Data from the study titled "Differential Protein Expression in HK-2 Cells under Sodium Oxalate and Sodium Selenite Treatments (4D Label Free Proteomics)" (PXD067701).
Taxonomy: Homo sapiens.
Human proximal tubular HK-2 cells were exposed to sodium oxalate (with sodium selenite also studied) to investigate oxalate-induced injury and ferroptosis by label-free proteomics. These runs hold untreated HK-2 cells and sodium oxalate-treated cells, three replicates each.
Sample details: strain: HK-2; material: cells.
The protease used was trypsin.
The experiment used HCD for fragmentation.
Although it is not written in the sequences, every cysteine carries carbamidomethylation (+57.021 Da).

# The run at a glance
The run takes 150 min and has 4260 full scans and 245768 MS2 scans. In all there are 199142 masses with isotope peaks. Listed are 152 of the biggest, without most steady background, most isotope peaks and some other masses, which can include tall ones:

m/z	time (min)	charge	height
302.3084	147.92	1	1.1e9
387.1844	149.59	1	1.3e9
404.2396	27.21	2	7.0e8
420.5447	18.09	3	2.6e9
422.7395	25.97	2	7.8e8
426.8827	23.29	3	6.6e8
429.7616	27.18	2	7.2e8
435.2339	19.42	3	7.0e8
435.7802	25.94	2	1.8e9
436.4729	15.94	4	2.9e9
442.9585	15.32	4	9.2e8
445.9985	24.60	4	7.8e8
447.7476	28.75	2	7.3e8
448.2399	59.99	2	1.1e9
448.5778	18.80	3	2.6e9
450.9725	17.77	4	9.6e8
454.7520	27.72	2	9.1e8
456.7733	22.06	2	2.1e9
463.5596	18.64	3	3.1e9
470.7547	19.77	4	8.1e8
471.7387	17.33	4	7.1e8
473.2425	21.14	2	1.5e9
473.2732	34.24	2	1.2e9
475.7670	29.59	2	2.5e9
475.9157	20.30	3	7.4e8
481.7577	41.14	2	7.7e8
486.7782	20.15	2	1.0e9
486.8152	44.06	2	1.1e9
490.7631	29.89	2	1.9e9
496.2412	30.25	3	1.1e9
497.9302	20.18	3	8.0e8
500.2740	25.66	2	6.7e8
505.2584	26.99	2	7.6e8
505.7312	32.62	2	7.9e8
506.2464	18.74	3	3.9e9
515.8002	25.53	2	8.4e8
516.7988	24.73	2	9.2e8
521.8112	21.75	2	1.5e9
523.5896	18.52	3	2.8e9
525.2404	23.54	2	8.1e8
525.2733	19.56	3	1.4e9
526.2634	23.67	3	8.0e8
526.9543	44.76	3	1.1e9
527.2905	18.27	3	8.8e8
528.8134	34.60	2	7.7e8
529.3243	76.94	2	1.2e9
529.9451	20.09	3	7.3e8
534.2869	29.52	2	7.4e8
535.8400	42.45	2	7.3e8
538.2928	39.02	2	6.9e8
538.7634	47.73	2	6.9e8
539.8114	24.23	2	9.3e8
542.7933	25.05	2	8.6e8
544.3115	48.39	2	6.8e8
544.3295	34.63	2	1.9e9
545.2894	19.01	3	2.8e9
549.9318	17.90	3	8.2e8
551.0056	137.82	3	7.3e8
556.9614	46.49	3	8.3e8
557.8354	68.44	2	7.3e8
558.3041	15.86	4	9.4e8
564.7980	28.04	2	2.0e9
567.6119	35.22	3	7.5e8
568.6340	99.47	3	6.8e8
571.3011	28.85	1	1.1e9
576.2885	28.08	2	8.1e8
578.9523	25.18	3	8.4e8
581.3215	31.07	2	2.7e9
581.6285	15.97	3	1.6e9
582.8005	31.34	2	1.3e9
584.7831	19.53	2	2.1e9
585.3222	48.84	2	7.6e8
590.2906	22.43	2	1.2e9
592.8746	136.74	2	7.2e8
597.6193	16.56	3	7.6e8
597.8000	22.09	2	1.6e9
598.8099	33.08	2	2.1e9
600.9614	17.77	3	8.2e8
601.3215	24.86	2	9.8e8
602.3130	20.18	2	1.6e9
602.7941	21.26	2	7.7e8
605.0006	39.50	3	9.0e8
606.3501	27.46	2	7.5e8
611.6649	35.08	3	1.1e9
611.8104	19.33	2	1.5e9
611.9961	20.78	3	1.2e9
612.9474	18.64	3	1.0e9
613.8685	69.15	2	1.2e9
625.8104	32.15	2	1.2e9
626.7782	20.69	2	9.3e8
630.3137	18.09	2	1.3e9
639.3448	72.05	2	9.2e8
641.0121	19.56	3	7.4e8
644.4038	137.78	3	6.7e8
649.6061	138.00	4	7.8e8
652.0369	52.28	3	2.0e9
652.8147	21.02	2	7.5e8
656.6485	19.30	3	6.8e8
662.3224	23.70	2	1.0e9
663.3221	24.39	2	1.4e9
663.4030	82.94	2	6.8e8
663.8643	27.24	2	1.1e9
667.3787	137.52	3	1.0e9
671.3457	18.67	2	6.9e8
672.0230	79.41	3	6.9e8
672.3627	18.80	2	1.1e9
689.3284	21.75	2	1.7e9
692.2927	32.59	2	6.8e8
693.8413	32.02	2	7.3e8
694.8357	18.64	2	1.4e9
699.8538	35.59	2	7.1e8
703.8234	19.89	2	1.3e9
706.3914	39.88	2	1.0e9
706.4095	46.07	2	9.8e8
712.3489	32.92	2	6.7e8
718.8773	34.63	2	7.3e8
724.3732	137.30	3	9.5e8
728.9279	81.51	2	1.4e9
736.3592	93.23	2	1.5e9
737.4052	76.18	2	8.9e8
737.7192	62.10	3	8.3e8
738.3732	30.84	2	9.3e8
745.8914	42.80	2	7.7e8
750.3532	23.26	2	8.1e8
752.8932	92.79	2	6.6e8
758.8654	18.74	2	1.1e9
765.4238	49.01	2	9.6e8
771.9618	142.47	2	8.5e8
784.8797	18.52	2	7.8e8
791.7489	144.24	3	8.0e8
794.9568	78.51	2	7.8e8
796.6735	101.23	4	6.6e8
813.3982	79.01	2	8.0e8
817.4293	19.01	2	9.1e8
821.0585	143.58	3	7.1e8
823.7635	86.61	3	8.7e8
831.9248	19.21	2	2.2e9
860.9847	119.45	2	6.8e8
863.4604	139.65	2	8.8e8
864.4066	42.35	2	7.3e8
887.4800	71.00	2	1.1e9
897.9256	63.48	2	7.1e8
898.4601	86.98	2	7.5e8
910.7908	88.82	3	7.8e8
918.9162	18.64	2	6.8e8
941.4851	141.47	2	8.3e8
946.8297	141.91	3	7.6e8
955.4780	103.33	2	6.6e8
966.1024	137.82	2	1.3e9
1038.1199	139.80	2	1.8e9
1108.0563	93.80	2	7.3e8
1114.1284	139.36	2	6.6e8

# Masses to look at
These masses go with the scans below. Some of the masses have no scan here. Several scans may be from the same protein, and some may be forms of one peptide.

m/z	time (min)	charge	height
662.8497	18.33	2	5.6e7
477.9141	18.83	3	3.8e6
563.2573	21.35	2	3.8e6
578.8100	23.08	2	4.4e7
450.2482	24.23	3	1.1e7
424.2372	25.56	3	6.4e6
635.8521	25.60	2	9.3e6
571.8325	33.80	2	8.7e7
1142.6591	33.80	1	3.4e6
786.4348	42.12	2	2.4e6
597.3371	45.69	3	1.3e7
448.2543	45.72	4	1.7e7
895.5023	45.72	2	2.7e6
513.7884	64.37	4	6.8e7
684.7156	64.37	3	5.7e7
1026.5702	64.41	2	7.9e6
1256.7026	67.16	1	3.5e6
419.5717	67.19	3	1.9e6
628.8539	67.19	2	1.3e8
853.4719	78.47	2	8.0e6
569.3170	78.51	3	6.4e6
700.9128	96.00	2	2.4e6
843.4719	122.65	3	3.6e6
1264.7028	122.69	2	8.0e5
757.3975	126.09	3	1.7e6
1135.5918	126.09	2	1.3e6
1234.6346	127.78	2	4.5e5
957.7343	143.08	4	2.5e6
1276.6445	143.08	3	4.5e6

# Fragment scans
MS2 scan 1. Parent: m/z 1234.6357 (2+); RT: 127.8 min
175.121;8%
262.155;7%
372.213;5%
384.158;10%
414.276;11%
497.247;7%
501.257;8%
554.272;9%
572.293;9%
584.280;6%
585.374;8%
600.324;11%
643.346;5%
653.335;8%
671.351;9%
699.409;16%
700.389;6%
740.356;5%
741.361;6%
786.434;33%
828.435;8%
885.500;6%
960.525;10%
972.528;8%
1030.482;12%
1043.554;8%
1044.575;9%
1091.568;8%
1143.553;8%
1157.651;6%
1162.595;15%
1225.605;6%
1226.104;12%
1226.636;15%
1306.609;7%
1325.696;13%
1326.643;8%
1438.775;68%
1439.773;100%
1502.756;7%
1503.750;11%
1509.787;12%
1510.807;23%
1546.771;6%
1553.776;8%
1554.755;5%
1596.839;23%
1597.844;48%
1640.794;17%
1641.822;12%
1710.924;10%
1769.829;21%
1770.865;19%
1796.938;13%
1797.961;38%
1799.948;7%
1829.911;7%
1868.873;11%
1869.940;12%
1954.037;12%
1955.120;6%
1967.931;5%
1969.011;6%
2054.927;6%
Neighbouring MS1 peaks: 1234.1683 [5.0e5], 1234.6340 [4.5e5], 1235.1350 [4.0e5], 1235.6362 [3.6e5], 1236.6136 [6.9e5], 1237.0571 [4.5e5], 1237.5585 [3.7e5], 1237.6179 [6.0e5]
Interpretation: KGWEVVESDLYAMNFNPIISR - confident
Protein: NAD(P)H dehydrogenase [quinone] 1 (NQO1, P15559)
Annotated peaks:
175.121;8% y1
262.155;7% y2
372.213;5% ?
384.158;10% ?
414.276;11% ?
497.247;7% ?
501.257;8% ?
554.272;9% ?
572.293;9% b10 2+
584.280;6% ?
585.374;8% y5
600.324;11% b5
643.346;5% ?
653.335;8% ?
671.351;9% ?
699.409;16% y6
700.389;6% ?
740.356;5% ?
741.361;6% ?
786.434;33% ?
828.435;8% b7
885.500;6% ?
960.525;10% y8
972.528;8% ?
1030.482;12% b9
1043.554;8% ?
1044.575;9% ?
1091.568;8% y9
1143.553;8% b10
1157.651;6% ?
1162.595;15% y10
1225.605;6% precursor-H2O 2+
1226.104;12% precursor-NH3 2+
1226.636;15% ?
1306.609;7% b11
1325.696;13% ?
1326.643;8% ?
1438.775;68% y12
1439.773;100% y12 M+1
1502.756;7% ?
1503.750;11% ?
1509.787;12% ?
1510.807;23% ?
1546.771;6% ?
1553.776;8% y13
1554.755;5% ?
1596.839;23% ?
1597.844;48% ?
1640.794;17% y14
1641.822;12% ?
1710.924;10% ?
1769.829;21% b15
1770.865;19% ?
1796.938;13% ?
1797.961;38% ?
1799.948;7% ?
1829.911;7% ?
1868.873;11% ?
1869.940;12% ?
1954.037;12% ?
1955.120;6% ?
1967.931;5% ?
1969.011;6% ?
2054.927;6% ?

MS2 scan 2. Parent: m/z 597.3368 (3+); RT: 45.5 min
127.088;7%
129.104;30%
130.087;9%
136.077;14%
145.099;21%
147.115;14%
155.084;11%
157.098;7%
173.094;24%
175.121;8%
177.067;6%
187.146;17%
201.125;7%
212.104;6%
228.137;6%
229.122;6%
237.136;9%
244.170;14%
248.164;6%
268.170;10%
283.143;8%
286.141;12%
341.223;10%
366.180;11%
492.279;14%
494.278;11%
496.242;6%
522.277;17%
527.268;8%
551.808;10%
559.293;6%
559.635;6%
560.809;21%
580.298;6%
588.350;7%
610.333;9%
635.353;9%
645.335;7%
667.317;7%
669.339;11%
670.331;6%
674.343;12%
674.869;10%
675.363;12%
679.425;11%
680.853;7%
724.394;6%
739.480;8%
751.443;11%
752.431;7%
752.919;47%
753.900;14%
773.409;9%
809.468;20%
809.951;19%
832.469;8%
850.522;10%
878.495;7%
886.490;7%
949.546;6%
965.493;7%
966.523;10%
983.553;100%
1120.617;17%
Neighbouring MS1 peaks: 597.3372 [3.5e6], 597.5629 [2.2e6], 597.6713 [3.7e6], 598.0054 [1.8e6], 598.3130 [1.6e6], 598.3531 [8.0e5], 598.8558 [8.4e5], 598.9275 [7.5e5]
Interpretation: ATLGVEVHPLVFHTNR - confident
Protein: GTP-binding nuclear protein Ran (RAN, P62826)
Annotated peaks:
127.088;7% ?
129.104;30% int GV-CO
130.087;9% ?
136.077;14% ?
145.099;21% a2
147.115;14% ?
155.084;11% b2-H2O
157.098;7% int GV
173.094;24% b2
175.121;8% y1
177.067;6% ?
187.146;17% ?
201.125;7% int VE-CO
212.104;6% ?
228.137;6% ?
229.122;6% int VE
237.136;9% int VH
244.170;14% ?
248.164;6% ?
268.170;10% b3-H2O
283.143;8% ?
286.141;12% int GVE
341.223;10% ?
366.180;11% int EVH
492.279;14% y8 2+
494.278;11% ?
496.242;6% ?
522.277;17% ?
527.268;8% y4
551.808;10% y9-H2O 2+
559.293;6% ?
559.635;6% ?
560.809;21% y9 2+
580.298;6% ?
588.350;7% ?
610.333;9% y10 2+
635.353;9% ?
645.335;7% ?
667.317;7% ?
669.339;11% ?
670.331;6% ?
674.343;12% y5
674.869;10% y11 2+
675.363;12% ?
679.425;11% ?
680.853;7% ?
724.394;6% y12 2+
739.480;8% ?
751.443;11% ?
752.431;7% ?
752.919;47% y13 2+
753.900;14% ?
773.409;9% y6
809.468;20% y14 2+
809.951;19% ?
832.469;8% ?
850.522;10% ?
878.495;7% ?
886.490;7% y7
949.546;6% ?
965.493;7% ?
966.523;10% y8-NH3
983.553;100% y8
1120.617;17% y9

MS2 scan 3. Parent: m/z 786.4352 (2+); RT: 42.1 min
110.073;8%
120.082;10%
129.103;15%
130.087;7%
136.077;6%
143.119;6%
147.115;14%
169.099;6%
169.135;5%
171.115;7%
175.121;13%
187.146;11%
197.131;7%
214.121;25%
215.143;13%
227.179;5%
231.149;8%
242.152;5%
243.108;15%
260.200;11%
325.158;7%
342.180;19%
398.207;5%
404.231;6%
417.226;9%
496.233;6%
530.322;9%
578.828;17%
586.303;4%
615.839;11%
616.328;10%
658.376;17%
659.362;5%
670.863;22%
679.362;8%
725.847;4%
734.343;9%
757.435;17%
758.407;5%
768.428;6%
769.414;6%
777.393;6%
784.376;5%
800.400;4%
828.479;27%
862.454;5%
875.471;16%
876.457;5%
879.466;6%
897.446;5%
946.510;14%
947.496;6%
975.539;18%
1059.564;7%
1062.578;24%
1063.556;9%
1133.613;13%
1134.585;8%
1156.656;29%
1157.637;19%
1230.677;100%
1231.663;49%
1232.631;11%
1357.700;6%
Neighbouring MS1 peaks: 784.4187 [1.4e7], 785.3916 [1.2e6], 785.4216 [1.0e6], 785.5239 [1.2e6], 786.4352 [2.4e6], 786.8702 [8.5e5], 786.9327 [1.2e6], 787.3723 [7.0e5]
Interpretation: LTSNPLASHDYILK - confident
Protein: Endoplasmic reticulum-Golgi intermediate compartment protein 1 (ERGIC1, Q969X5)
Annotated peaks:
110.073;8% imm(H)
120.082;10% ?
129.103;15% y1-H2O
130.087;7% y1-NH3
136.077;6% imm(Y)
143.119;6% ?
147.115;14% y1
169.099;6% ?
169.135;5% ?
171.115;7% ?
175.121;13% ?
187.146;11% a2
197.131;7% b2-H2O
214.121;25% ?
215.143;13% b2
227.179;5% ?
231.149;8% ?
242.152;5% ?
243.108;15% ?
260.200;11% y2
325.158;7% ?
342.180;19% ?
398.207;5% b4-H2O
404.231;6% ?
417.226;9% ?
496.233;6% b5-NH3
530.322;9% ?
578.828;17% y10 2+
586.303;4% ?
615.839;11% ?
616.328;10% ?
658.376;17% ?
659.362;5% ?
670.863;22% y12-NH3 2+
679.362;8% y12 2+
725.847;4% ?
734.343;9% ?
757.435;17% ?
758.407;5% ?
768.428;6% ?
769.414;6% ?
777.393;6% ?
784.376;5% ?
800.400;4% ?
828.479;27% ?
862.454;5% ?
875.471;16% y7
876.457;5% ?
879.466;6% ?
897.446;5% ?
946.510;14% y8
947.496;6% ?
975.539;18% ?
1059.564;7% y9
1062.578;24% ?
1063.556;9% ?
1133.613;13% ?
1134.585;8% ?
1156.656;29% y10
1157.637;19% ?
1230.677;100% ?
1231.663;49% ?
1232.631;11% ?
1357.700;6% y12
Probable co-eluting peptide: VNQPASFAVQLNGAR, charge 2, m/z 786.42; its peaks: y1 175.121, b2 214.121, b3 342.180, y4 417.226, y7 757.435, y8 828.479, y10 1062.578, y11 1133.613, y12 1230.677

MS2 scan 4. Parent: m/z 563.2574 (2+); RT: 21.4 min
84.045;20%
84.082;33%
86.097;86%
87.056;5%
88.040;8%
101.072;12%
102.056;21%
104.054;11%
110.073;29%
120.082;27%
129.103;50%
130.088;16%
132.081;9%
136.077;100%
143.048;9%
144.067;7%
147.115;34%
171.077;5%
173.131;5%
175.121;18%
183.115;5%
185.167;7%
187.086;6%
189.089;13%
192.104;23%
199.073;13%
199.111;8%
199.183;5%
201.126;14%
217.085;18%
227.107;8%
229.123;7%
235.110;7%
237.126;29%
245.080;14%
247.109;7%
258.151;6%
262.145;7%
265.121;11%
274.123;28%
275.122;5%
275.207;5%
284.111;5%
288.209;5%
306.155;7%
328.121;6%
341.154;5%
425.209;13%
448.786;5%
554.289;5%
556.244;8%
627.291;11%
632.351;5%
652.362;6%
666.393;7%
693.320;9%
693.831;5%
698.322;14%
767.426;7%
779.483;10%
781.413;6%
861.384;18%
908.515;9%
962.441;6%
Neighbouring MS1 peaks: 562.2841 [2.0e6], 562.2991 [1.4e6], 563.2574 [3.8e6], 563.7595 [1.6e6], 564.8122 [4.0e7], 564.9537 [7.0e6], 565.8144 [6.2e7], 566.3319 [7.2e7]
Interpretation: YTYAAMYDK - confident
Protein: NAD(P)H dehydrogenase [quinone] 1 (NQO1, P15559)
Annotated peaks:
84.045;20% ?
84.082;33% imm(K-NH3)
86.097;86% ?
87.056;5% ?
88.040;8% imm(D)
101.072;12% ?
102.056;21% ?
104.054;11% imm(M)
110.073;29% ?
120.082;27% ?
129.103;50% y1-H2O
130.088;16% y1-NH3
132.081;9% ?
136.077;100% imm(Y)
143.048;9% ?
144.067;7% ?
147.115;34% y1
171.077;5% ?
173.131;5% ?
175.121;18% ?
183.115;5% ?
185.167;7% ?
187.086;6% ?
189.089;13% ?
192.104;23% ?
199.073;13% ?
199.111;8% ?
199.183;5% ?
201.126;14% ?
217.085;18% ?
227.107;8% ?
229.123;7% ?
235.110;7% ?
237.126;29% a2
245.080;14% ?
247.109;7% b2-H2O
258.151;6% ?
262.145;7% y2
265.121;11% b2
274.123;28% int AAM
275.122;5% ?
275.207;5% ?
284.111;5% ?
288.209;5% ?
306.155;7% ?
328.121;6% ?
341.154;5% y6-NH3 2+
425.209;13% y3
448.786;5% ?
554.289;5% ?
556.244;8% y4
627.291;11% y5
632.351;5% ?
652.362;6% ?
666.393;7% ?
693.320;9% ?
693.831;5% ?
698.322;14% y6
767.426;7% ?
779.483;10% ?
781.413;6% ?
861.384;18% y7
908.515;9% ?
962.441;6% y8

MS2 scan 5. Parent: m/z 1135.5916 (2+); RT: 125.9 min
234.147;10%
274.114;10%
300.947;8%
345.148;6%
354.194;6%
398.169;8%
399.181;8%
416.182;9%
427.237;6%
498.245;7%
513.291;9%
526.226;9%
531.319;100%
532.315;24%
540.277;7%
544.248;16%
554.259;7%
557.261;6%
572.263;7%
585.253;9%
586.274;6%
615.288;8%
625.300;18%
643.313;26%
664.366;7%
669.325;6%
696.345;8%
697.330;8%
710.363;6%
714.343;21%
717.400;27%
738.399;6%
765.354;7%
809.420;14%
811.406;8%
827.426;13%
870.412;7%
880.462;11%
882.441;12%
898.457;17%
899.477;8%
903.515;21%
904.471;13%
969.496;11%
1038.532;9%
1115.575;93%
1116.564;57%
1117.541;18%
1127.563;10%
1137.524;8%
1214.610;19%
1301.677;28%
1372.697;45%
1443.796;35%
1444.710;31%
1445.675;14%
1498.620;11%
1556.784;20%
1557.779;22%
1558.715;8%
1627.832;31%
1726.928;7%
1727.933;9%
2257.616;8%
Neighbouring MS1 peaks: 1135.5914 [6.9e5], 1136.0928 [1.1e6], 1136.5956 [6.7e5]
Interpretation: ASEGAQVALAASVPDWWPTVSK - confident
Protein: Iron-sulfur cluster assembly factor IBA57, mitochondrial (IBA57, Q5T440)
Annotated peaks:
234.147;10% y2
274.114;10% ?
300.947;8% ?
345.148;6% b4
354.194;6% ?
398.169;8% b5-H2O
399.181;8% ?
416.182;9% b5
427.237;6% ?
498.245;7% ?
513.291;9% ?
526.226;9% b6-H2O
531.319;100% y5
532.315;24% ?
540.277;7% ?
544.248;16% b6
554.259;7% ?
557.261;6% ?
572.263;7% ?
585.253;9% int PDWW
586.274;6% ?
615.288;8% ?
625.300;18% b7-H2O
643.313;26% b7
664.366;7% ?
669.325;6% ?
696.345;8% b8-H2O
697.330;8% b8-NH3
710.363;6% ?
714.343;21% b8
717.400;27% y6
738.399;6% ?
765.354;7% ?
809.420;14% b9-H2O
811.406;8% ?
827.426;13% b9
870.412;7% ?
880.462;11% b10-H2O
882.441;12% ?
898.457;17% b10
899.477;8% ?
903.515;21% ?
904.471;13% ?
969.496;11% b11
1038.532;9% b12-H2O
1115.575;93% y9
1116.564;57% ?
1117.541;18% ?
1127.563;10% ?
1137.524;8% ?
1214.610;19% y10
1301.677;28% y11
1372.697;45% y12
1443.796;35% ?
1444.710;31% ?
1445.675;14% ?
1498.620;11% ?
1556.784;20% y14
1557.779;22% y14 M+1
1558.715;8% ?
1627.832;31% y15
1726.928;7% y16
1727.933;9% y16 M+1
2257.616;8% ?

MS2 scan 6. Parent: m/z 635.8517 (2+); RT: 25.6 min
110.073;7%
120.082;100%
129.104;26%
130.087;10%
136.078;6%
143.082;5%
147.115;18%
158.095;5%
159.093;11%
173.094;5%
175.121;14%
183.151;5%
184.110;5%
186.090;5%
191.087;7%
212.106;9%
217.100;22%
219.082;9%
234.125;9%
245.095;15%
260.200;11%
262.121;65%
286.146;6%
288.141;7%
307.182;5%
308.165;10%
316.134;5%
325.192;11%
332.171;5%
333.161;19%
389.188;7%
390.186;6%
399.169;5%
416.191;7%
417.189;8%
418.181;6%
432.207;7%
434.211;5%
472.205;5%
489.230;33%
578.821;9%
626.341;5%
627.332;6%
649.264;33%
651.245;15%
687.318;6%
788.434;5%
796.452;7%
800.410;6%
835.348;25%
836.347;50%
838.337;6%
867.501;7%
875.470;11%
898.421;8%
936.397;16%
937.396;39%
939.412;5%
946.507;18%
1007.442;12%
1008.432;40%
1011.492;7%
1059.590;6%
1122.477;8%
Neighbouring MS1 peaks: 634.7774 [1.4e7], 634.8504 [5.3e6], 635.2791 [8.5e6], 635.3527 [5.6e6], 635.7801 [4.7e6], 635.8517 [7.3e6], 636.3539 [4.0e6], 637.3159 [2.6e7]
Against scan 3, the neutral mass is about 301.17 Da lighter. The peaks in common include that scan's y1, y2, y7, y8 and y10 2+.
Interpretation: NPLASHDYILK - confident
Protein: Endoplasmic reticulum-Golgi intermediate compartment protein 1 (ERGIC1, Q969X5)
Annotated peaks:
110.073;7% imm(H)
120.082;100% ?
129.104;26% y1-H2O
130.087;10% y1-NH3
136.078;6% imm(Y)
143.082;5% ?
147.115;18% y1
158.095;5% ?
159.093;11% ?
173.094;5% ?
175.121;14% ?
183.151;5% ?
184.110;5% a2
186.090;5% ?
191.087;7% ?
212.106;9% b2
217.100;22% ?
219.082;9% ?
234.125;9% ?
245.095;15% ?
260.200;11% y2
262.121;65% ?
286.146;6% ?
288.141;7% ?
307.182;5% b3-H2O
308.165;10% b3-NH3
316.134;5% ?
325.192;11% b3
332.171;5% ?
333.161;19% ?
389.188;7% ?
390.186;6% ?
399.169;5% ?
416.191;7% ?
417.189;8% ?
418.181;6% ?
432.207;7% ?
434.211;5% ?
472.205;5% ?
489.230;33% ?
578.821;9% y10 2+
626.341;5% ?
627.332;6% precursor-NH3 2+
649.264;33% ?
651.245;15% ?
687.318;6% ?
788.434;5% y6
796.452;7% ?
800.410;6% ?
835.348;25% ?
836.347;50% ?
838.337;6% ?
867.501;7% ?
875.470;11% y7
898.421;8% b8
936.397;16% ?
937.396;39% ?
939.412;5% ?
946.507;18% y8
1007.442;12% ?
1008.432;40% ?
1011.492;7% b9
1059.590;6% y9
1122.477;8% ?

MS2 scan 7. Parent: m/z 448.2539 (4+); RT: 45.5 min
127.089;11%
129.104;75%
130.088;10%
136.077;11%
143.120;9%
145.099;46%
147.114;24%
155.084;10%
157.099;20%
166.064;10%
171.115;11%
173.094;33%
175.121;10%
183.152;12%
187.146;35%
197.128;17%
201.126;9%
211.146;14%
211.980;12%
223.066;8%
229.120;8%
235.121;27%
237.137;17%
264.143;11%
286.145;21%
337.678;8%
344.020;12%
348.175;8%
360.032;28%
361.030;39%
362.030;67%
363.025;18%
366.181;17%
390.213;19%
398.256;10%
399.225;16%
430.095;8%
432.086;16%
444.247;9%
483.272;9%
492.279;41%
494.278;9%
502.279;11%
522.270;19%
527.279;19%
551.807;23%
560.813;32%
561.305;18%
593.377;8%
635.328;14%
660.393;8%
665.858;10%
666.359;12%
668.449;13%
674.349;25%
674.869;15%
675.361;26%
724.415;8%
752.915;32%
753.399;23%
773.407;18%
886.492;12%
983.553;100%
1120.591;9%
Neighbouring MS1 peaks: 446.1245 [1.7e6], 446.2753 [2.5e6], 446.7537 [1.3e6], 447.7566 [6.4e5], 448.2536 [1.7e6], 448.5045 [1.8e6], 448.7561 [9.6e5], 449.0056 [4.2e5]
The same neutral mass as scan 2, in a different charge state and at about the same time. The peaks in common include scan 2's y5, y6, y7, y8, y8 2+, y9 2+, y11 2+ and y13 2+.
Interpretation: ATLGVEVHPLVFHTNR - confident
Protein: GTP-binding nuclear protein Ran (RAN, P62826)
Annotated peaks:
127.089;11% ?
129.104;75% ?
130.088;10% ?
136.077;11% ?
143.120;9% ?
145.099;46% a2
147.114;24% ?
155.084;10% b2-H2O
157.099;20% ?
166.064;10% ?
171.115;11% ?
173.094;33% b2
175.121;10% y1
183.152;12% ?
187.146;35% ?
197.128;17% ?
201.126;9% ?
211.146;14% ?
211.980;12% ?
223.066;8% ?
229.120;8% ?
235.121;27% ?
237.137;17% ?
264.143;11% y4 2+
286.145;21% int GVE
337.678;8% y5 2+
344.020;12% ?
348.175;8% ?
360.032;28% ?
361.030;39% ?
362.030;67% ?
363.025;18% ?
366.181;17% int EVH
390.213;19% y3
398.256;10% ?
399.225;16% ?
430.095;8% ?
432.086;16% ?
444.247;9% ?
483.272;9% y12 3+
492.279;41% y8 2+
494.278;9% ?
502.279;11% y13 3+
522.270;19% ?
527.279;19% y4
551.807;23% y9-H2O 2+
560.813;32% y9 2+
561.305;18% ?
593.377;8% ?
635.328;14% ?
660.393;8% ?
665.858;10% y11-H2O 2+
666.359;12% y11-NH3 2+
668.449;13% ?
674.349;25% y5
674.869;15% y11 2+
675.361;26% ?
724.415;8% y12 2+
752.915;32% y13 2+
753.399;23% ?
773.407;18% y6
886.492;12% y7
983.553;100% y8
1120.591;9% ?

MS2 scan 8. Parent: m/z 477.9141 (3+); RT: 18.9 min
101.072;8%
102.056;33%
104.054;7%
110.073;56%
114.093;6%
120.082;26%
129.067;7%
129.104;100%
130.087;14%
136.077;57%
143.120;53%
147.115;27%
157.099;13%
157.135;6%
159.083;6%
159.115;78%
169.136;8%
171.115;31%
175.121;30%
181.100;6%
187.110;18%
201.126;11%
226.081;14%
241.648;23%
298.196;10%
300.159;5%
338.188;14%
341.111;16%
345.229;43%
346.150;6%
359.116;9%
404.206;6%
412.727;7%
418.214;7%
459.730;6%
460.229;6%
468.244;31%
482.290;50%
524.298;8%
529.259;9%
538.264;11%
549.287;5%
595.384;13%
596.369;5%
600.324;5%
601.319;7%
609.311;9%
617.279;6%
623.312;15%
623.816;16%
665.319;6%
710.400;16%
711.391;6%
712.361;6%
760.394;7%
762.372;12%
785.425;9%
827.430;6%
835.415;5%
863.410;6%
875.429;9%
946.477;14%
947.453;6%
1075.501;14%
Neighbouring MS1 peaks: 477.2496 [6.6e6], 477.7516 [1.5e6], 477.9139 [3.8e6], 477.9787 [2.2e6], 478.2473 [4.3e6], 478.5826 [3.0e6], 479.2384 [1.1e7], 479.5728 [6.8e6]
Interpretation: SVGIEADDDRLNK - confident
Protein: Large ribosomal subunit protein P2 (RPLP2, P05387)
Annotated peaks:
101.072;8% ?
102.056;33% imm(E)
104.054;7% ?
110.073;56% ?
114.093;6% ?
120.082;26% ?
129.067;7% ?
129.104;100% y1-H2O
130.087;14% y1-NH3
136.077;57% ?
143.120;53% ?
147.115;27% y1
157.099;13% ?
157.135;6% ?
159.083;6% ?
159.115;78% a2
169.136;8% ?
171.115;31% ?
175.121;30% ?
181.100;6% ?
187.110;18% b2
201.126;11% ?
226.081;14% ?
241.648;23% ?
298.196;10% ?
300.159;5% int GIE
338.188;14% ?
341.111;16% ?
345.229;43% ?
346.150;6% ?
359.116;9% ?
404.206;6% ?
412.727;7% ?
418.214;7% ?
459.730;6% ?
460.229;6% ?
468.244;31% b5-H2O
482.290;50% ?
524.298;8% ?
529.259;9% y9-H2O 2+
538.264;11% y9 2+
549.287;5% ?
595.384;13% ?
596.369;5% ?
600.324;5% ?
601.319;7% ?
609.311;9% ?
617.279;6% ?
623.312;15% y11 2+
623.816;16% y11 2+ M+1
665.319;6% ?
710.400;16% ?
711.391;6% ?
712.361;6% ?
760.394;7% y6
762.372;12% ?
785.425;9% ?
827.430;6% ?
835.415;5% ?
863.410;6% ?
875.429;9% y7
946.477;14% y8
947.453;6% ?
1075.501;14% y9

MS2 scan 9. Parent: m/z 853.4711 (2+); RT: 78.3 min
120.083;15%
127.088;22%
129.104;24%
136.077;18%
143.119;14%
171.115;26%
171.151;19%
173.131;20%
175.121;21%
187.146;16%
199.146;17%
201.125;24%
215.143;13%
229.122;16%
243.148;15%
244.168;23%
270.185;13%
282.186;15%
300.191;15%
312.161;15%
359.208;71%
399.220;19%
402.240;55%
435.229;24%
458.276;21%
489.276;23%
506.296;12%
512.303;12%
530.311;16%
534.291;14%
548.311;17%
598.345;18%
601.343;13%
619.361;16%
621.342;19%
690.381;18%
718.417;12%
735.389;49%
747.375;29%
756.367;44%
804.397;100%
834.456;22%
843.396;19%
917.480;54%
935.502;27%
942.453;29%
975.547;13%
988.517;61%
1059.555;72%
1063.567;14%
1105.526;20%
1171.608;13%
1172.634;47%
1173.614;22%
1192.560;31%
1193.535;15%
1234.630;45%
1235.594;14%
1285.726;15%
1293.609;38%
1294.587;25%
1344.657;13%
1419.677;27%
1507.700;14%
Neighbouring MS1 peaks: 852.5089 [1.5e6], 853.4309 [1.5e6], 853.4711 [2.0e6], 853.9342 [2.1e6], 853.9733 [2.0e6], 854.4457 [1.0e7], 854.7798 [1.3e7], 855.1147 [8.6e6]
Interpretation: VASYLLAALGGNSSPSAK - confident
Protein: Large ribosomal subunit protein P2 (RPLP2, P05387)
Annotated peaks:
120.083;15% ?
127.088;22% ?
129.104;24% y1-H2O
136.077;18% imm(Y)
143.119;14% a2
171.115;26% b2
171.151;19% ?
173.131;20% ?
175.121;21% ?
187.146;16% ?
199.146;17% ?
201.125;24% y2-NH3
215.143;13% ?
229.122;16% ?
243.148;15% ?
244.168;23% ?
270.185;13% ?
282.186;15% ?
300.191;15% ?
312.161;15% ?
359.208;71% ?
399.220;19% ?
402.240;55% y4
435.229;24% int ASYL
458.276;21% ?
489.276;23% y5
506.296;12% ?
512.303;12% ?
530.311;16% ?
534.291;14% b5
548.311;17% ?
598.345;18% ?
601.343;13% ?
619.361;16% ?
621.342;19% ?
690.381;18% ?
718.417;12% b7
735.389;49% ?
747.375;29% y8
756.367;44% ?
804.397;100% y9
834.456;22% ?
843.396;19% ?
917.480;54% y10
935.502;27% ?
942.453;29% ?
975.547;13% ?
988.517;61% y11
1059.555;72% y12
1063.567;14% ?
1105.526;20% ?
1171.608;13% ?
1172.634;47% y13
1173.614;22% ?
1192.560;31% ?
1193.535;15% ?
1234.630;45% ?
1235.594;14% ?
1285.726;15% y14
1293.609;38% ?
1294.587;25% ?
1344.657;13% ?
1419.677;27% ?
1507.700;14% ?

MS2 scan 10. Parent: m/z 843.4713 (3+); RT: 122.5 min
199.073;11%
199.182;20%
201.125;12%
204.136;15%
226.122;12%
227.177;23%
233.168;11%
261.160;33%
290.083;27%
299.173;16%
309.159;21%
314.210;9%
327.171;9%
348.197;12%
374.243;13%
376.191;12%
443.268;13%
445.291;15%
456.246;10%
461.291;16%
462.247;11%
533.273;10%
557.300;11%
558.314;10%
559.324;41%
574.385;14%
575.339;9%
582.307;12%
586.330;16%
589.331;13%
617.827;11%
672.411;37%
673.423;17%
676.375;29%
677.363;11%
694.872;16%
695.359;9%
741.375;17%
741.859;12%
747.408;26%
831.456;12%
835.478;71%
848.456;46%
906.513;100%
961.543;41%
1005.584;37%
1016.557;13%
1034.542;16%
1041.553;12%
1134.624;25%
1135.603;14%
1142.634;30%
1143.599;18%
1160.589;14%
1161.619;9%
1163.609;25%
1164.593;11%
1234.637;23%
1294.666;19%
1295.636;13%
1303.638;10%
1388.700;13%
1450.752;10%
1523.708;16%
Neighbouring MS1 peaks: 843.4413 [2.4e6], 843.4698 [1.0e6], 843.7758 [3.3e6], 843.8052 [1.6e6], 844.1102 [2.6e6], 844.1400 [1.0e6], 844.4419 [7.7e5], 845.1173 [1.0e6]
Interpretation: FLDPLPTSGITPGATVLTASGQTVGK - probable
Protein: Iron-sulfur cluster assembly factor IBA57, mitochondrial (IBA57, Q5T440)
Annotated peaks:
199.073;11% ?
199.182;20% ?
201.125;12% ?
204.136;15% y2
226.122;12% int PGA
227.177;23% ?
233.168;11% a2
261.160;33% b2
290.083;27% ?
299.173;16% ?
309.159;21% ?
314.210;9% int TVL
327.171;9% int TPGA
348.197;12% a3
374.243;13% ?
376.191;12% b3
443.268;13% ?
445.291;15% ?
456.246;10% ?
461.291;16% ?
462.247;11% ?
533.273;10% ?
557.300;11% int PTSGIT
558.314;10% ?
559.324;41% ?
574.385;14% ?
575.339;9% ?
582.307;12% ?
586.330;16% b5
589.331;13% y6
617.827;11% ?
672.411;37% ?
673.423;17% ?
676.375;29% y7
677.363;11% ?
694.872;16% ?
695.359;9% ?
741.375;17% ?
741.859;12% ?
747.408;26% y8
831.456;12% ?
835.478;71% ?
848.456;46% y9
906.513;100% ?
961.543;41% y10
1005.584;37% ?
1016.557;13% ?
1034.542;16% ?
1041.553;12% ?
1134.624;25% y24 2+
1135.603;14% ?
1142.634;30% b11
1143.599;18% ?
1160.589;14% ?
1161.619;9% ?
1163.609;25% ?
1164.593;11% ?
1234.637;23% ?
1294.666;19% ?
1295.636;13% ?
1303.638;10% ?
1388.700;13% ?
1450.752;10% b15-H2O
1523.708;16% ?

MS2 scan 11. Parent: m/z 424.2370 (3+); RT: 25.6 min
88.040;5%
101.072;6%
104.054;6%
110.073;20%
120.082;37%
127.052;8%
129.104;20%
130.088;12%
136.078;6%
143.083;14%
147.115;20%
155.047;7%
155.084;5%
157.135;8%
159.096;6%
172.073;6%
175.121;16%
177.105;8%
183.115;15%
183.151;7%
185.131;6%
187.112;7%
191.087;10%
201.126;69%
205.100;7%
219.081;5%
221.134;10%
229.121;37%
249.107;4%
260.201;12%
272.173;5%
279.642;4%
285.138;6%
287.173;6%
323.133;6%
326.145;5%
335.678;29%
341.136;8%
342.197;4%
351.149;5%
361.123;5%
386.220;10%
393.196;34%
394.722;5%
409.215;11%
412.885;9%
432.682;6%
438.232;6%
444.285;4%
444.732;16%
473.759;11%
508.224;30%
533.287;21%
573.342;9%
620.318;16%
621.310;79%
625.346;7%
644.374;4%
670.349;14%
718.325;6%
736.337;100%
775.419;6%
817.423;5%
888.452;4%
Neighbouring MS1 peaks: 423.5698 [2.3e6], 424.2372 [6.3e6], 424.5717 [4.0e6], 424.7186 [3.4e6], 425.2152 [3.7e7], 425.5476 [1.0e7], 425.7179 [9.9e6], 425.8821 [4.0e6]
Interpretation: NPLASHDYILK - probable
Protein: Endoplasmic reticulum-Golgi intermediate compartment protein 1 (ERGIC1, Q969X5)
Annotated peaks:
88.040;5% imm(D)
101.072;6% ?
104.054;6% ?
110.073;20% imm(H)
120.082;37% ?
127.052;8% ?
129.104;20% y1-H2O
130.088;12% y1-NH3
136.078;6% imm(Y)
143.083;14% ?
147.115;20% y1
155.047;7% ?
155.084;5% ?
157.135;8% ?
159.096;6% ?
172.073;6% ?
175.121;16% ?
177.105;8% ?
183.115;15% ?
183.151;7% ?
185.131;6% ?
187.112;7% ?
191.087;10% ?
201.126;69% ?
205.100;7% ?
219.081;5% ?
221.134;10% ?
229.121;37% ?
249.107;4% ?
260.201;12% y2
272.173;5% ?
279.642;4% ?
285.138;6% ?
287.173;6% ?
323.133;6% ?
326.145;5% ?
335.678;29% ?
341.136;8% ?
342.197;4% ?
351.149;5% ?
361.123;5% ?
386.220;10% y10 3+
393.196;34% ?
394.722;5% y6 2+
409.215;11% ?
412.885;9% ?
432.682;6% ?
438.232;6% y7 2+
444.285;4% ?
444.732;16% ?
473.759;11% y8 2+
508.224;30% ?
533.287;21% ?
573.342;9% ?
620.318;16% b6
621.310;79% ?
625.346;7% ?
644.374;4% ?
670.349;14% ?
718.325;6% b7-NH3
736.337;100% ?
775.419;6% ?
817.423;5% ?
888.452;4% ?

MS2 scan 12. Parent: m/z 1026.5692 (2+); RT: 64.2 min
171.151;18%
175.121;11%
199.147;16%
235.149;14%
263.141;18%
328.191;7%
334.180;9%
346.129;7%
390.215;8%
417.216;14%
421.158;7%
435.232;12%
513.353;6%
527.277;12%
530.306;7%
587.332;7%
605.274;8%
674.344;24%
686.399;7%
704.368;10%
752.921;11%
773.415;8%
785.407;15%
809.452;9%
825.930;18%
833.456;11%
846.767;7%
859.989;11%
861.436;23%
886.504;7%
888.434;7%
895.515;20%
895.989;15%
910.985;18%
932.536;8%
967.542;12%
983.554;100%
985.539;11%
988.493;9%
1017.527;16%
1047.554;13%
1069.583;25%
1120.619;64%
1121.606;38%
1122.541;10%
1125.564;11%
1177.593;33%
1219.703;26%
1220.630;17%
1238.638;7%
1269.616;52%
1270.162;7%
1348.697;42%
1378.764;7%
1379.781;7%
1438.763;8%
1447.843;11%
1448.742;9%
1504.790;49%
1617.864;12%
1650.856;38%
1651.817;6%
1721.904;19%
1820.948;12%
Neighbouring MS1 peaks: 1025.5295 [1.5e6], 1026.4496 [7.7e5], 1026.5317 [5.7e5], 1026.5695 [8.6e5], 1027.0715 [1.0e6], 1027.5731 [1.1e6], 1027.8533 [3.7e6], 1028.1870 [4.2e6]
Against scan 2, the neutral mass is about 262.14 Da heavier. Recurring here: that scan's y4, y5, y6, y7, y8, y9, y13 2+ and y14 2+. Shifted by that mass: scan 2's b2 to 435.232 (b4 here).
Interpretation: YVATLGVEVHPLVFHTNR - confident
Protein: GTP-binding nuclear protein Ran (RAN, P62826)
Annotated peaks:
171.151;18% ?
175.121;11% y1
199.147;16% ?
235.149;14% a2
263.141;18% b2
328.191;7% int VEV
334.180;9% b3
346.129;7% ?
390.215;8% y3
417.216;14% b4-H2O
421.158;7% ?
435.232;12% b4
513.353;6% ?
527.277;12% y4
530.306;7% b5-H2O
587.332;7% b6-H2O
605.274;8% ?
674.344;24% y5
686.399;7% b7-H2O
704.368;10% ?
752.921;11% y13 2+
773.415;8% y6
785.407;15% ?
809.452;9% y14 2+
825.930;18% ?
833.456;11% b8
846.767;7% ?
859.989;11% y15 2+
861.436;23% ?
886.504;7% y7
888.434;7% ?
895.515;20% y16 2+
895.989;15% ?
910.985;18% ?
932.536;8% b9
967.542;12% ?
983.554;100% y8
985.539;11% ?
988.493;9% ?
1017.527;16% ?
1047.554;13% ?
1069.583;25% b10
1120.619;64% y9
1121.606;38% ?
1122.541;10% ?
1125.564;11% ?
1177.593;33% ?
1219.703;26% y10
1220.630;17% ?
1238.638;7% ?
1269.616;52% ?
1270.162;7% ?
1348.697;42% y11
1378.764;7% b13
1379.781;7% ?
1438.763;8% ?
1447.843;11% ?
1448.742;9% ?
1504.790;49% y13
1617.864;12% ?
1650.856;38% ?
1651.817;6% ?
1721.904;19% ?
1820.948;12% ?

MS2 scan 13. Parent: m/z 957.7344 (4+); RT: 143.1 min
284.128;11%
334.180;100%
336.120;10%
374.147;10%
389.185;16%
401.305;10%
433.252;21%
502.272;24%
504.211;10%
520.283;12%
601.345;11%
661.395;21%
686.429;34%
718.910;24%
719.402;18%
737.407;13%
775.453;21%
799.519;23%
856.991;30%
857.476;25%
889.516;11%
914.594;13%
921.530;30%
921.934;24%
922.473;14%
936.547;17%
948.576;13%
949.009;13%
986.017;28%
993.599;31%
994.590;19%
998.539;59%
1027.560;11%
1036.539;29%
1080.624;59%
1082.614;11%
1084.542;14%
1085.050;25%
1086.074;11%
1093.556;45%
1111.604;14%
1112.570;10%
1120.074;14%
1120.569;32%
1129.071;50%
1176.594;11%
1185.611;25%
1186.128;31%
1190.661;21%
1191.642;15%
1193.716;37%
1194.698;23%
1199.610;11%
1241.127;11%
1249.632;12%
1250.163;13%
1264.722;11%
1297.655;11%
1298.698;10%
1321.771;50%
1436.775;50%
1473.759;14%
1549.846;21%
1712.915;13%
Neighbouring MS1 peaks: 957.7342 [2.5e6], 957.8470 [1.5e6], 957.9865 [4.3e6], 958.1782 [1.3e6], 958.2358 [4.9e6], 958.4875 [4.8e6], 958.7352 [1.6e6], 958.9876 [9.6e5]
Interpretation: GYLVSVDGYMNMQLANTEEYIDGALSGHLGEVLIR - confident
Protein: Small nuclear ribonucleoprotein F (SNRPF, P62306)
Annotated peaks:
284.128;11% ?
334.180;100% b3
336.120;10% int DGY
374.147;10% ?
389.185;16% ?
401.305;10% ?
433.252;21% b4
502.272;24% b5-H2O
504.211;10% ?
520.283;12% b5
601.345;11% b6-H2O
661.395;21% y13 2+
686.429;34% y6
718.910;24% y14 2+
719.402;18% ?
737.407;13% ?
775.453;21% y15 2+
799.519;23% y7
856.991;30% y16 2+
857.476;25% ?
889.516;11% ?
914.594;13% ?
921.530;30% ?
921.934;24% ?
922.473;14% ?
936.547;17% y8
948.576;13% ?
949.009;13% ?
986.017;28% y18 2+
993.599;31% y9
994.590;19% ?
998.539;59% ?
1027.560;11% ?
1036.539;29% y19 2+
1080.624;59% y10
1082.614;11% ?
1084.542;14% y20-H2O 2+
1085.050;25% y20-NH3 2+
1086.074;11% ?
1093.556;45% y20 2+
1111.604;14% ?
1112.570;10% ?
1120.074;14% y21-H2O 2+
1120.569;32% y21-NH3 2+
1129.071;50% y21 2+
1176.594;11% y22-H2O 2+
1185.611;25% y22 2+
1186.128;31% ?
1190.661;21% ?
1191.642;15% ?
1193.716;37% y11
1194.698;23% ?
1199.610;11% ?
1241.127;11% y23-NH3 2+
1249.632;12% y23 2+
1250.163;13% ?
1264.722;11% y12
1297.655;11% ?
1298.698;10% ?
1321.771;50% y13
1436.775;50% y14
1473.759;14% ?
1549.846;21% y15
1712.915;13% y16

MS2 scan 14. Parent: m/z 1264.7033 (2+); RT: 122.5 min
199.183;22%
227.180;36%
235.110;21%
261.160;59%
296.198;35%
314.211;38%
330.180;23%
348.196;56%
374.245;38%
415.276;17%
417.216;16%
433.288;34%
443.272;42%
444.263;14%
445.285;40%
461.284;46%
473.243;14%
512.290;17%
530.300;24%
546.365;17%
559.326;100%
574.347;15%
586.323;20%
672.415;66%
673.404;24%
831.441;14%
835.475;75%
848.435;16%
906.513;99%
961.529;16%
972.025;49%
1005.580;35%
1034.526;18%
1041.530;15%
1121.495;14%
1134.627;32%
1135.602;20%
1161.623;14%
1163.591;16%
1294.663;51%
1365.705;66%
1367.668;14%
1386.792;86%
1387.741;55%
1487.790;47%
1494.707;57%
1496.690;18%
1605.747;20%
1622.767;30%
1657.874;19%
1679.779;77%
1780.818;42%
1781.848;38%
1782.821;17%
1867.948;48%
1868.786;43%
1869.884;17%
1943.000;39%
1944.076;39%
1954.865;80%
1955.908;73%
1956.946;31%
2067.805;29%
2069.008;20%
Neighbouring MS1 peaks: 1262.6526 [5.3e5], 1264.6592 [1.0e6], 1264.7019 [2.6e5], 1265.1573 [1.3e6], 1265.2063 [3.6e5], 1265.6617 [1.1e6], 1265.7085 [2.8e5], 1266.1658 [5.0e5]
The same neutral mass as scan 10, at another charge and at about the same time. Shared peaks include scan 10's b2, b5, y10 and y24 2+.
Interpretation: FLDPLPTSGITPGATVLTASGQTVGK - possible
Protein: Iron-sulfur cluster assembly factor IBA57, mitochondrial (IBA57, Q5T440), if the peptide is right
Annotated peaks:
199.183;22% ?
227.180;36% ?
235.110;21% ?
261.160;59% b2
296.198;35% ?
314.211;38% ?
330.180;23% ?
348.196;56% a3
374.245;38% ?
415.276;17% ?
417.216;16% ?
433.288;34% ?
443.272;42% ?
444.263;14% ?
445.285;40% ?
461.284;46% ?
473.243;14% b4
512.290;17% ?
530.300;24% ?
546.365;17% ?
559.326;100% ?
574.347;15% ?
586.323;20% b5
672.415;66% ?
673.404;24% ?
831.441;14% ?
835.475;75% ?
848.435;16% y9
906.513;99% ?
961.529;16% y10
972.025;49% y21 2+
1005.580;35% ?
1034.526;18% ?
1041.530;15% ?
1121.495;14% ?
1134.627;32% y24 2+
1135.602;20% ?
1161.623;14% ?
1163.591;16% ?
1294.663;51% ?
1365.705;66% ?
1367.668;14% ?
1386.792;86% ?
1387.741;55% ?
1487.790;47% y16
1494.707;57% ?
1496.690;18% ?
1605.747;20% ?
1622.767;30% ?
1657.874;19% ?
1679.779;77% ?
1780.818;42% ?
1781.848;38% ?
1782.821;17% ?
1867.948;48% ?
1868.786;43% ?
1869.884;17% ?
1943.000;39% ?
1944.076;39% ?
1954.865;80% ?
1955.908;73% ?
1956.946;31% ?
2067.805;29% ?
2069.008;20% ?

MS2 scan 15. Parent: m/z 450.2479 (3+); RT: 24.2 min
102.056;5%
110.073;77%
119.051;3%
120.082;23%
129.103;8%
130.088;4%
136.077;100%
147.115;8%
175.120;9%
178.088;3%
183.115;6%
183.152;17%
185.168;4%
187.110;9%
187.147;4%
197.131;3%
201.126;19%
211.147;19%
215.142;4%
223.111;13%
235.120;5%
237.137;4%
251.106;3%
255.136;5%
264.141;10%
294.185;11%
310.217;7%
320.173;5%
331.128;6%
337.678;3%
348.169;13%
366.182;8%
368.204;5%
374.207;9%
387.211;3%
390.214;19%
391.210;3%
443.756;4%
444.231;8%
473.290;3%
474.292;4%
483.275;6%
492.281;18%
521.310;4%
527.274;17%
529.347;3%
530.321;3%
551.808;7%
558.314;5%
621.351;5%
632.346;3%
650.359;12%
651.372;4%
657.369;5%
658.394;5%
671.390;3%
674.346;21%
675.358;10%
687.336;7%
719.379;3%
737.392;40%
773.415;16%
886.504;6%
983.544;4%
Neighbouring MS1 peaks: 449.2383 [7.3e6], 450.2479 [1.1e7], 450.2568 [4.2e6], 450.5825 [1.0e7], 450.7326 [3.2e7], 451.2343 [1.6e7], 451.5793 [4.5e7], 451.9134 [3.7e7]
Compared with scan 7, this peptide measures about 441.26 Da lighter. The peaks in common include scan 7's y4, y4 2+, y5, y5 2+, y6, y7, y8 and y8 2+.
Interpretation: EVHPLVFHTNR - confident
Protein: GTP-binding nuclear protein Ran (RAN, P62826)
Annotated peaks:
102.056;5% a1
110.073;77% imm(H)
119.051;3% ?
120.082;23% imm(F)
129.103;8% ?
130.088;4% ?
136.077;100% ?
147.115;8% ?
175.120;9% y1
178.088;3% ?
183.115;6% ?
183.152;17% int PL-CO
185.168;4% ?
187.110;9% ?
187.147;4% ?
197.131;3% ?
201.126;19% a2
211.147;19% int PL
215.142;4% ?
223.111;13% ?
235.120;5% int HP
237.137;4% int VH
251.106;3% ?
255.136;5% y4-H2O 2+
264.141;10% y4 2+
294.185;11% ?
310.217;7% int PLV
320.173;5% ?
331.128;6% ?
337.678;3% y5 2+
348.169;13% b3-H2O
366.182;8% b3
368.204;5% ?
374.207;9% ?
387.211;3% y6 2+
390.214;19% y3
391.210;3% ?
443.756;4% y7 2+
444.231;8% ?
473.290;3% ?
474.292;4% ?
483.275;6% y8-H2O 2+
492.281;18% y8 2+
521.310;4% ?
527.274;17% y4
529.347;3% ?
530.321;3% ?
551.808;7% y9-H2O 2+
558.314;5% b5-H2O
621.351;5% ?
632.346;3% ?
650.359;12% ?
651.372;4% ?
657.369;5% ?
658.394;5% ?
671.390;3% ?
674.346;21% y5
675.358;10% ?
687.336;7% ?
719.379;3% ?
737.392;40% ?
773.415;16% y6
886.504;6% y7
983.544;4% y8

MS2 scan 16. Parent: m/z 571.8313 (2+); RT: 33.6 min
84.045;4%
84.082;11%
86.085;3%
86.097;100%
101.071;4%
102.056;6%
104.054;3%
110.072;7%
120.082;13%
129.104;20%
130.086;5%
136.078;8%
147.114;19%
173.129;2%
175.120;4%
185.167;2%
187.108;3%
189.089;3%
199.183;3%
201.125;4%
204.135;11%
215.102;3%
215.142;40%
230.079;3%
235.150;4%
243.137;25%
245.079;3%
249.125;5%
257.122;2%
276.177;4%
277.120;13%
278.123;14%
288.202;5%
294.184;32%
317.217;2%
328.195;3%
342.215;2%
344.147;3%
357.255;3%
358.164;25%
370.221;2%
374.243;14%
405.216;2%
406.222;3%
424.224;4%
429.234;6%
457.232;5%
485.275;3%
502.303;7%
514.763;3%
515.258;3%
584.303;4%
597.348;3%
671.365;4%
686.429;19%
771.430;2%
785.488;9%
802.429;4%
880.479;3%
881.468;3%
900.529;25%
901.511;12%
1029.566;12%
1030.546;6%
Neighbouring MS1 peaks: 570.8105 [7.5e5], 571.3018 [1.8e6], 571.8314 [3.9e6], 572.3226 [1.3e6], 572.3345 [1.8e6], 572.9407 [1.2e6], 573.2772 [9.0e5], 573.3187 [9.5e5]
Interpretation: IEDVIAQGIGK - confident
Protein: Large ribosomal subunit protein P2 (RPLP2, P05387)
Annotated peaks:
84.045;4% imm(E-H2O)
84.082;11% imm(K-NH3)
86.085;3% ?
86.097;100% imm(L/I)
101.071;4% imm(Q)
102.056;6% imm(E)
104.054;3% ?
110.072;7% ?
120.082;13% ?
129.104;20% y1-H2O
130.086;5% y1-NH3
136.078;8% ?
147.114;19% y1
173.129;2% ?
175.120;4% ?
185.167;2% ?
187.108;3% y2-NH3
189.089;3% ?
199.183;3% ?
201.125;4% ?
204.135;11% y2
215.102;3% int DV
215.142;40% a2
230.079;3% ?
235.150;4% ?
243.137;25% b2
245.079;3% int ED
249.125;5% ?
257.122;2% ?
276.177;4% ?
277.120;13% ?
278.123;14% ?
288.202;5% ?
294.184;32% ?
317.217;2% y3
328.195;3% ?
342.215;2% ?
344.147;3% int EDV
357.255;3% ?
358.164;25% b3
370.221;2% ?
374.243;14% y4
405.216;2% ?
406.222;3% ?
424.224;4% ?
429.234;6% a4
457.232;5% b4
485.275;3% y5-NH3
502.303;7% y5
514.763;3% ?
515.258;3% ?
584.303;4% ?
597.348;3% ?
671.365;4% ?
686.429;19% y7
771.430;2% ?
785.488;9% y8
802.429;4% ?
880.479;3% ?
881.468;3% ?
900.529;25% y9
901.511;12% ?
1029.566;12% y10
1030.546;6% ?

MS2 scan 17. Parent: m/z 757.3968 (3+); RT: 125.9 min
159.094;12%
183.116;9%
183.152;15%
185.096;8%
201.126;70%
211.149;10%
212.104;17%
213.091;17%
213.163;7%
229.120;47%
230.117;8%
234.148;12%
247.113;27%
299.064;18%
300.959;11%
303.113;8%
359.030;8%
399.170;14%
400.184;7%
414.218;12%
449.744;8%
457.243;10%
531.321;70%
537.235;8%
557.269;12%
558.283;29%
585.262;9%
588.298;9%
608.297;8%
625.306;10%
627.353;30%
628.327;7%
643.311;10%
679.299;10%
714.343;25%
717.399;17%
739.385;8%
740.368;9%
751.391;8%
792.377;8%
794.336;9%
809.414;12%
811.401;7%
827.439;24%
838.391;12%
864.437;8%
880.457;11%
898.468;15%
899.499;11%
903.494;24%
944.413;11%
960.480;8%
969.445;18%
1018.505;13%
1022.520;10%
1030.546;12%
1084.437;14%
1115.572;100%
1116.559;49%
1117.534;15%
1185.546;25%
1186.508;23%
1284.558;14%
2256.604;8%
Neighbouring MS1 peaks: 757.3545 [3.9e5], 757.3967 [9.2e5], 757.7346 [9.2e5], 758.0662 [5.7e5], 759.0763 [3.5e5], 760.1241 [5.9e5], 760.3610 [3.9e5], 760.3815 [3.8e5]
Same neutral mass as scan 5, at another charge and at about the same time. The peaks in common include scan 5's b7, b8, b9, b10, y2, y5, y6 and y9.
Interpretation: ASEGAQVALAASVPDWWPTVSK - probable
Protein: Iron-sulfur cluster assembly factor IBA57, mitochondrial (IBA57, Q5T440)
Annotated peaks:
159.094;12% imm(W)
183.116;9% ?
183.152;15% ?
185.096;8% ?
201.126;70% ?
211.149;10% ?
212.104;17% int AAS-H2O
213.091;17% ?
213.163;7% ?
229.120;47% ?
230.117;8% int AAS
234.148;12% y2
247.113;27% ?
299.064;18% ?
300.959;11% ?
303.113;8% ?
359.030;8% ?
399.170;14% int PDW
400.184;7% ?
414.218;12% ?
449.744;8% ?
457.243;10% ?
531.321;70% y5
537.235;8% ?
557.269;12% ?
558.283;29% y9 2+
585.262;9% ?
588.298;9% ?
608.297;8% ?
625.306;10% b7-H2O
627.353;30% ?
628.327;7% ?
643.311;10% b7
679.299;10% ?
714.343;25% b8
717.399;17% y6
739.385;8% ?
740.368;9% ?
751.391;8% precursor-H2O 3+
792.377;8% ?
794.336;9% ?
809.414;12% b9-H2O
811.401;7% ?
827.439;24% b9
838.391;12% ?
864.437;8% ?
880.457;11% b10-H2O
898.468;15% b10
899.499;11% ?
903.494;24% y7
944.413;11% ?
960.480;8% ?
969.445;18% ?
1018.505;13% y8
1022.520;10% ?
1030.546;12% ?
1084.437;14% ?
1115.572;100% y9
1116.559;49% ?
1117.534;15% ?
1185.546;25% ?
1186.508;23% ?
1284.558;14% ?
2256.604;8% ?

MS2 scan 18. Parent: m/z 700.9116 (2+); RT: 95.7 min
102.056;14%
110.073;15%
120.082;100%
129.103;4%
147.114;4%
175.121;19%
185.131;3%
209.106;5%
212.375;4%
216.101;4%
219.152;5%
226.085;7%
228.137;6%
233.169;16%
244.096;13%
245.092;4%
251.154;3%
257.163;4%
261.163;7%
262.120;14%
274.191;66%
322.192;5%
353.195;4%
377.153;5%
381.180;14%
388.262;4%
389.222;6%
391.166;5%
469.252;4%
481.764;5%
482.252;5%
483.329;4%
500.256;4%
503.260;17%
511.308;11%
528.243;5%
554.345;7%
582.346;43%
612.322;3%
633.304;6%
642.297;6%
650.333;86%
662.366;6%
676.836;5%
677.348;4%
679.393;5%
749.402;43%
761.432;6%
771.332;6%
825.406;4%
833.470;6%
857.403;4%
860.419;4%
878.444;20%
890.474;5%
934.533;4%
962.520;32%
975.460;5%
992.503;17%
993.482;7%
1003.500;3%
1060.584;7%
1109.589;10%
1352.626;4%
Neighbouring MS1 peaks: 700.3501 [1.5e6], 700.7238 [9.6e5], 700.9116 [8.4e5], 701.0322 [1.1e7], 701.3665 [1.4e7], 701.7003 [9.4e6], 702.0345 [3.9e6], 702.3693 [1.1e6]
Interpretation: GGLIGLAACSIALGK - probable
Protein: Protein VAC14 homolog (VAC14, Q08AM6)
Annotated peaks:
102.056;14% ?
110.073;15% ?
120.082;100% ?
129.103;4% y1-H2O
147.114;4% y1
175.121;19% ?
185.131;3% ?
209.106;5% ?
212.375;4% ?
216.101;4% ?
219.152;5% ?
226.085;7% ?
228.137;6% b3
233.169;16% ?
244.096;13% ?
245.092;4% ?
251.154;3% ?
257.163;4% ?
261.163;7% ?
262.120;14% ?
274.191;66% ?
322.192;5% ?
353.195;4% ?
377.153;5% ?
381.180;14% ?
388.262;4% y4
389.222;6% ?
391.166;5% ?
469.252;4% ?
481.764;5% ?
482.252;5% ?
483.329;4% ?
500.256;4% ?
503.260;17% ?
511.308;11% ?
528.243;5% ?
554.345;7% ?
582.346;43% ?
612.322;3% ?
633.304;6% ?
642.297;6% ?
650.333;86% ?
662.366;6% ?
676.836;5% ?
677.348;4% ?
679.393;5% ?
749.402;43% ?
761.432;6% ?
771.332;6% ?
825.406;4% ?
833.470;6% ?
857.403;4% ?
860.419;4% ?
878.444;20% ?
890.474;5% y9
934.533;4% ?
962.520;32% ?
975.460;5% ?
992.503;17% ?
993.482;7% ?
1003.500;3% ?
1060.584;7% y11
1109.589;10% ?
1352.626;4% ?

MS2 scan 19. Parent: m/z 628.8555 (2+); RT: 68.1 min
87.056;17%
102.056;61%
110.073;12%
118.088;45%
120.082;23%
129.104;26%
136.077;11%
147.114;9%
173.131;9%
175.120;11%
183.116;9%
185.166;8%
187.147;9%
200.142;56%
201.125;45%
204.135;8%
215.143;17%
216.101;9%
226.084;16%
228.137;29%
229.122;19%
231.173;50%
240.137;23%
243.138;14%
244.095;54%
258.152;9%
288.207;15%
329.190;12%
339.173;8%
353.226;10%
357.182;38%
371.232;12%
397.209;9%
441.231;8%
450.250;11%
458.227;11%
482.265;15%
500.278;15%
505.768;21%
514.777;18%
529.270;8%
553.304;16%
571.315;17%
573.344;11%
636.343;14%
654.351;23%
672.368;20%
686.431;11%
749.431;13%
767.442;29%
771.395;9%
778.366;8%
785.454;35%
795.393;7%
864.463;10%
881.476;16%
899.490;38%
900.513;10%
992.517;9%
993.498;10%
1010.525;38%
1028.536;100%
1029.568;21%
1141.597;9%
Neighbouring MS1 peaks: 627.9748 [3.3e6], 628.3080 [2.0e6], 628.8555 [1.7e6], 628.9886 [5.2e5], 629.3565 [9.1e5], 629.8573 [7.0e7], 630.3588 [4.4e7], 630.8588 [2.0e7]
Relative to scan 16, the neutral mass is about 114.05 Da heavier. Recurring here: scan 16's y1, y2, y7, y9 and y10. Moved by the same mass: scan 16's b2 to 357.182 (b3 here).
Interpretation: NIEDVIAQGIGK - confident
Protein: Large ribosomal subunit protein P2 (RPLP2, P05387)
Annotated peaks:
87.056;17% a1
102.056;61% imm(E)
110.073;12% ?
118.088;45% ?
120.082;23% ?
129.104;26% y1-H2O
136.077;11% ?
147.114;9% y1
173.131;9% ?
175.120;11% ?
183.116;9% ?
185.166;8% ?
187.147;9% ?
200.142;56% a2
201.125;45% ?
204.135;8% y2
215.143;17% ?
216.101;9% ?
226.084;16% ?
228.137;29% b2
229.122;19% ?
231.173;50% ?
240.137;23% ?
243.138;14% ?
244.095;54% ?
258.152;9% ?
288.207;15% ?
329.190;12% a3
339.173;8% b3-H2O
353.226;10% ?
357.182;38% b3
371.232;12% ?
397.209;9% ?
441.231;8% ?
450.250;11% ?
458.227;11% ?
482.265;15% ?
500.278;15% ?
505.768;21% ?
514.777;18% ?
529.270;8% ?
553.304;16% ?
571.315;17% ?
573.344;11% y6
636.343;14% ?
654.351;23% ?
672.368;20% ?
686.431;11% y7
749.431;13% ?
767.442;29% ?
771.395;9% ?
778.366;8% ?
785.454;35% ?
795.393;7% ?
864.463;10% ?
881.476;16% ?
899.490;38% ?
900.513;10% y9
992.517;9% ?
993.498;10% ?
1010.525;38% ?
1028.536;100% ?
1029.568;21% y10
1141.597;9% ?

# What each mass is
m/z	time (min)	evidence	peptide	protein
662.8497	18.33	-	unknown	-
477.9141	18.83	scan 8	SVGIEADDDRLNK	RPLP2
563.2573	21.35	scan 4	YTYAAMYDK	NQO1
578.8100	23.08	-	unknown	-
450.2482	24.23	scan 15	EVHPLVFHTNR	RAN
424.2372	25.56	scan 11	NPLASHDYILK	ERGIC1
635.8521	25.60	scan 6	NPLASHDYILK	ERGIC1
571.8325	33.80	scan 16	IEDVIAQGIGK	RPLP2
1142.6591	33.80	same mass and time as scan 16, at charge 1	IEDVIAQGIGK	RPLP2
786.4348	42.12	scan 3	LTSNPLASHDYILK	ERGIC1
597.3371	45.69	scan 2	ATLGVEVHPLVFHTNR	RAN
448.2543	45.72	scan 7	ATLGVEVHPLVFHTNR	RAN
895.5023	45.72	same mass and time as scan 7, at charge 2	ATLGVEVHPLVFHTNR	RAN
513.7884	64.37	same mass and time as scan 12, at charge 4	YVATLGVEVHPLVFHTNR	RAN
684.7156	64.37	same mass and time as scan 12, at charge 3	YVATLGVEVHPLVFHTNR	RAN
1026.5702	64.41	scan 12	YVATLGVEVHPLVFHTNR	RAN
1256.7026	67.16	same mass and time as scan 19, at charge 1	NIEDVIAQGIGK	RPLP2
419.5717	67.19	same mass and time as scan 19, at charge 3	NIEDVIAQGIGK	RPLP2
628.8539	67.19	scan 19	NIEDVIAQGIGK	RPLP2
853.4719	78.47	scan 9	VASYLLAALGGNSSPSAK	RPLP2
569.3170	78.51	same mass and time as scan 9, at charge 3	VASYLLAALGGNSSPSAK	RPLP2
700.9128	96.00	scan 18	GGLIGLAACSIALGK	VAC14
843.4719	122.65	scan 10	FLDPLPTSGITPGATVLTASGQTVGK	IBA57
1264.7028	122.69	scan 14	FLDPLPTSGITPGATVLTASGQTVGK (uncertain)	IBA57, if the peptide is right
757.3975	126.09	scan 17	ASEGAQVALAASVPDWWPTVSK	IBA57
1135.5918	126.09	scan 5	ASEGAQVALAASVPDWWPTVSK	IBA57
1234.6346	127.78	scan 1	KGWEVVESDLYAMNFNPIISR	NQO1
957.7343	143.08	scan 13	GYLVSVDGYMNMQLANTEEYIDGALSGHLGEVLIR	SNRPF
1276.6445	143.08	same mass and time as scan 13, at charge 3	GYLVSVDGYMNMQLANTEEYIDGALSGHLGEVLIR	SNRPF

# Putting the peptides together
- Scans 1 and 4: 2 peptides of NAD(P)H dehydrogenase [quinone] 1 (NQO1, P15559). These scans cover residues 33-53 and 127-135 of its 274 residues.
- Scans 2, 7, 12 and 15: 3 peptides of GTP-binding nuclear protein Ran (RAN, P62826). These scans cover residues 39-56 of its 216 residues.
- Scans 3, 6 and 11: 2 peptides of Endoplasmic reticulum-Golgi intermediate compartment protein 1 (ERGIC1, Q969X5). These scans cover residues 177-190 of its 290 residues.
- Scans 5, 10 and 17: 2 peptides of Iron-sulfur cluster assembly factor IBA57, mitochondrial (IBA57, Q5T440). These scans cover residues 284-309 and 335-356 of its 356 residues. Scan 14 may belong here too.
- Scans 8, 9, 16 and 19: 4 peptides of Large ribosomal subunit protein P2 (RPLP2, P05387). These scans cover residues 4-21, 29-41 and 50-61 of its 115 residues.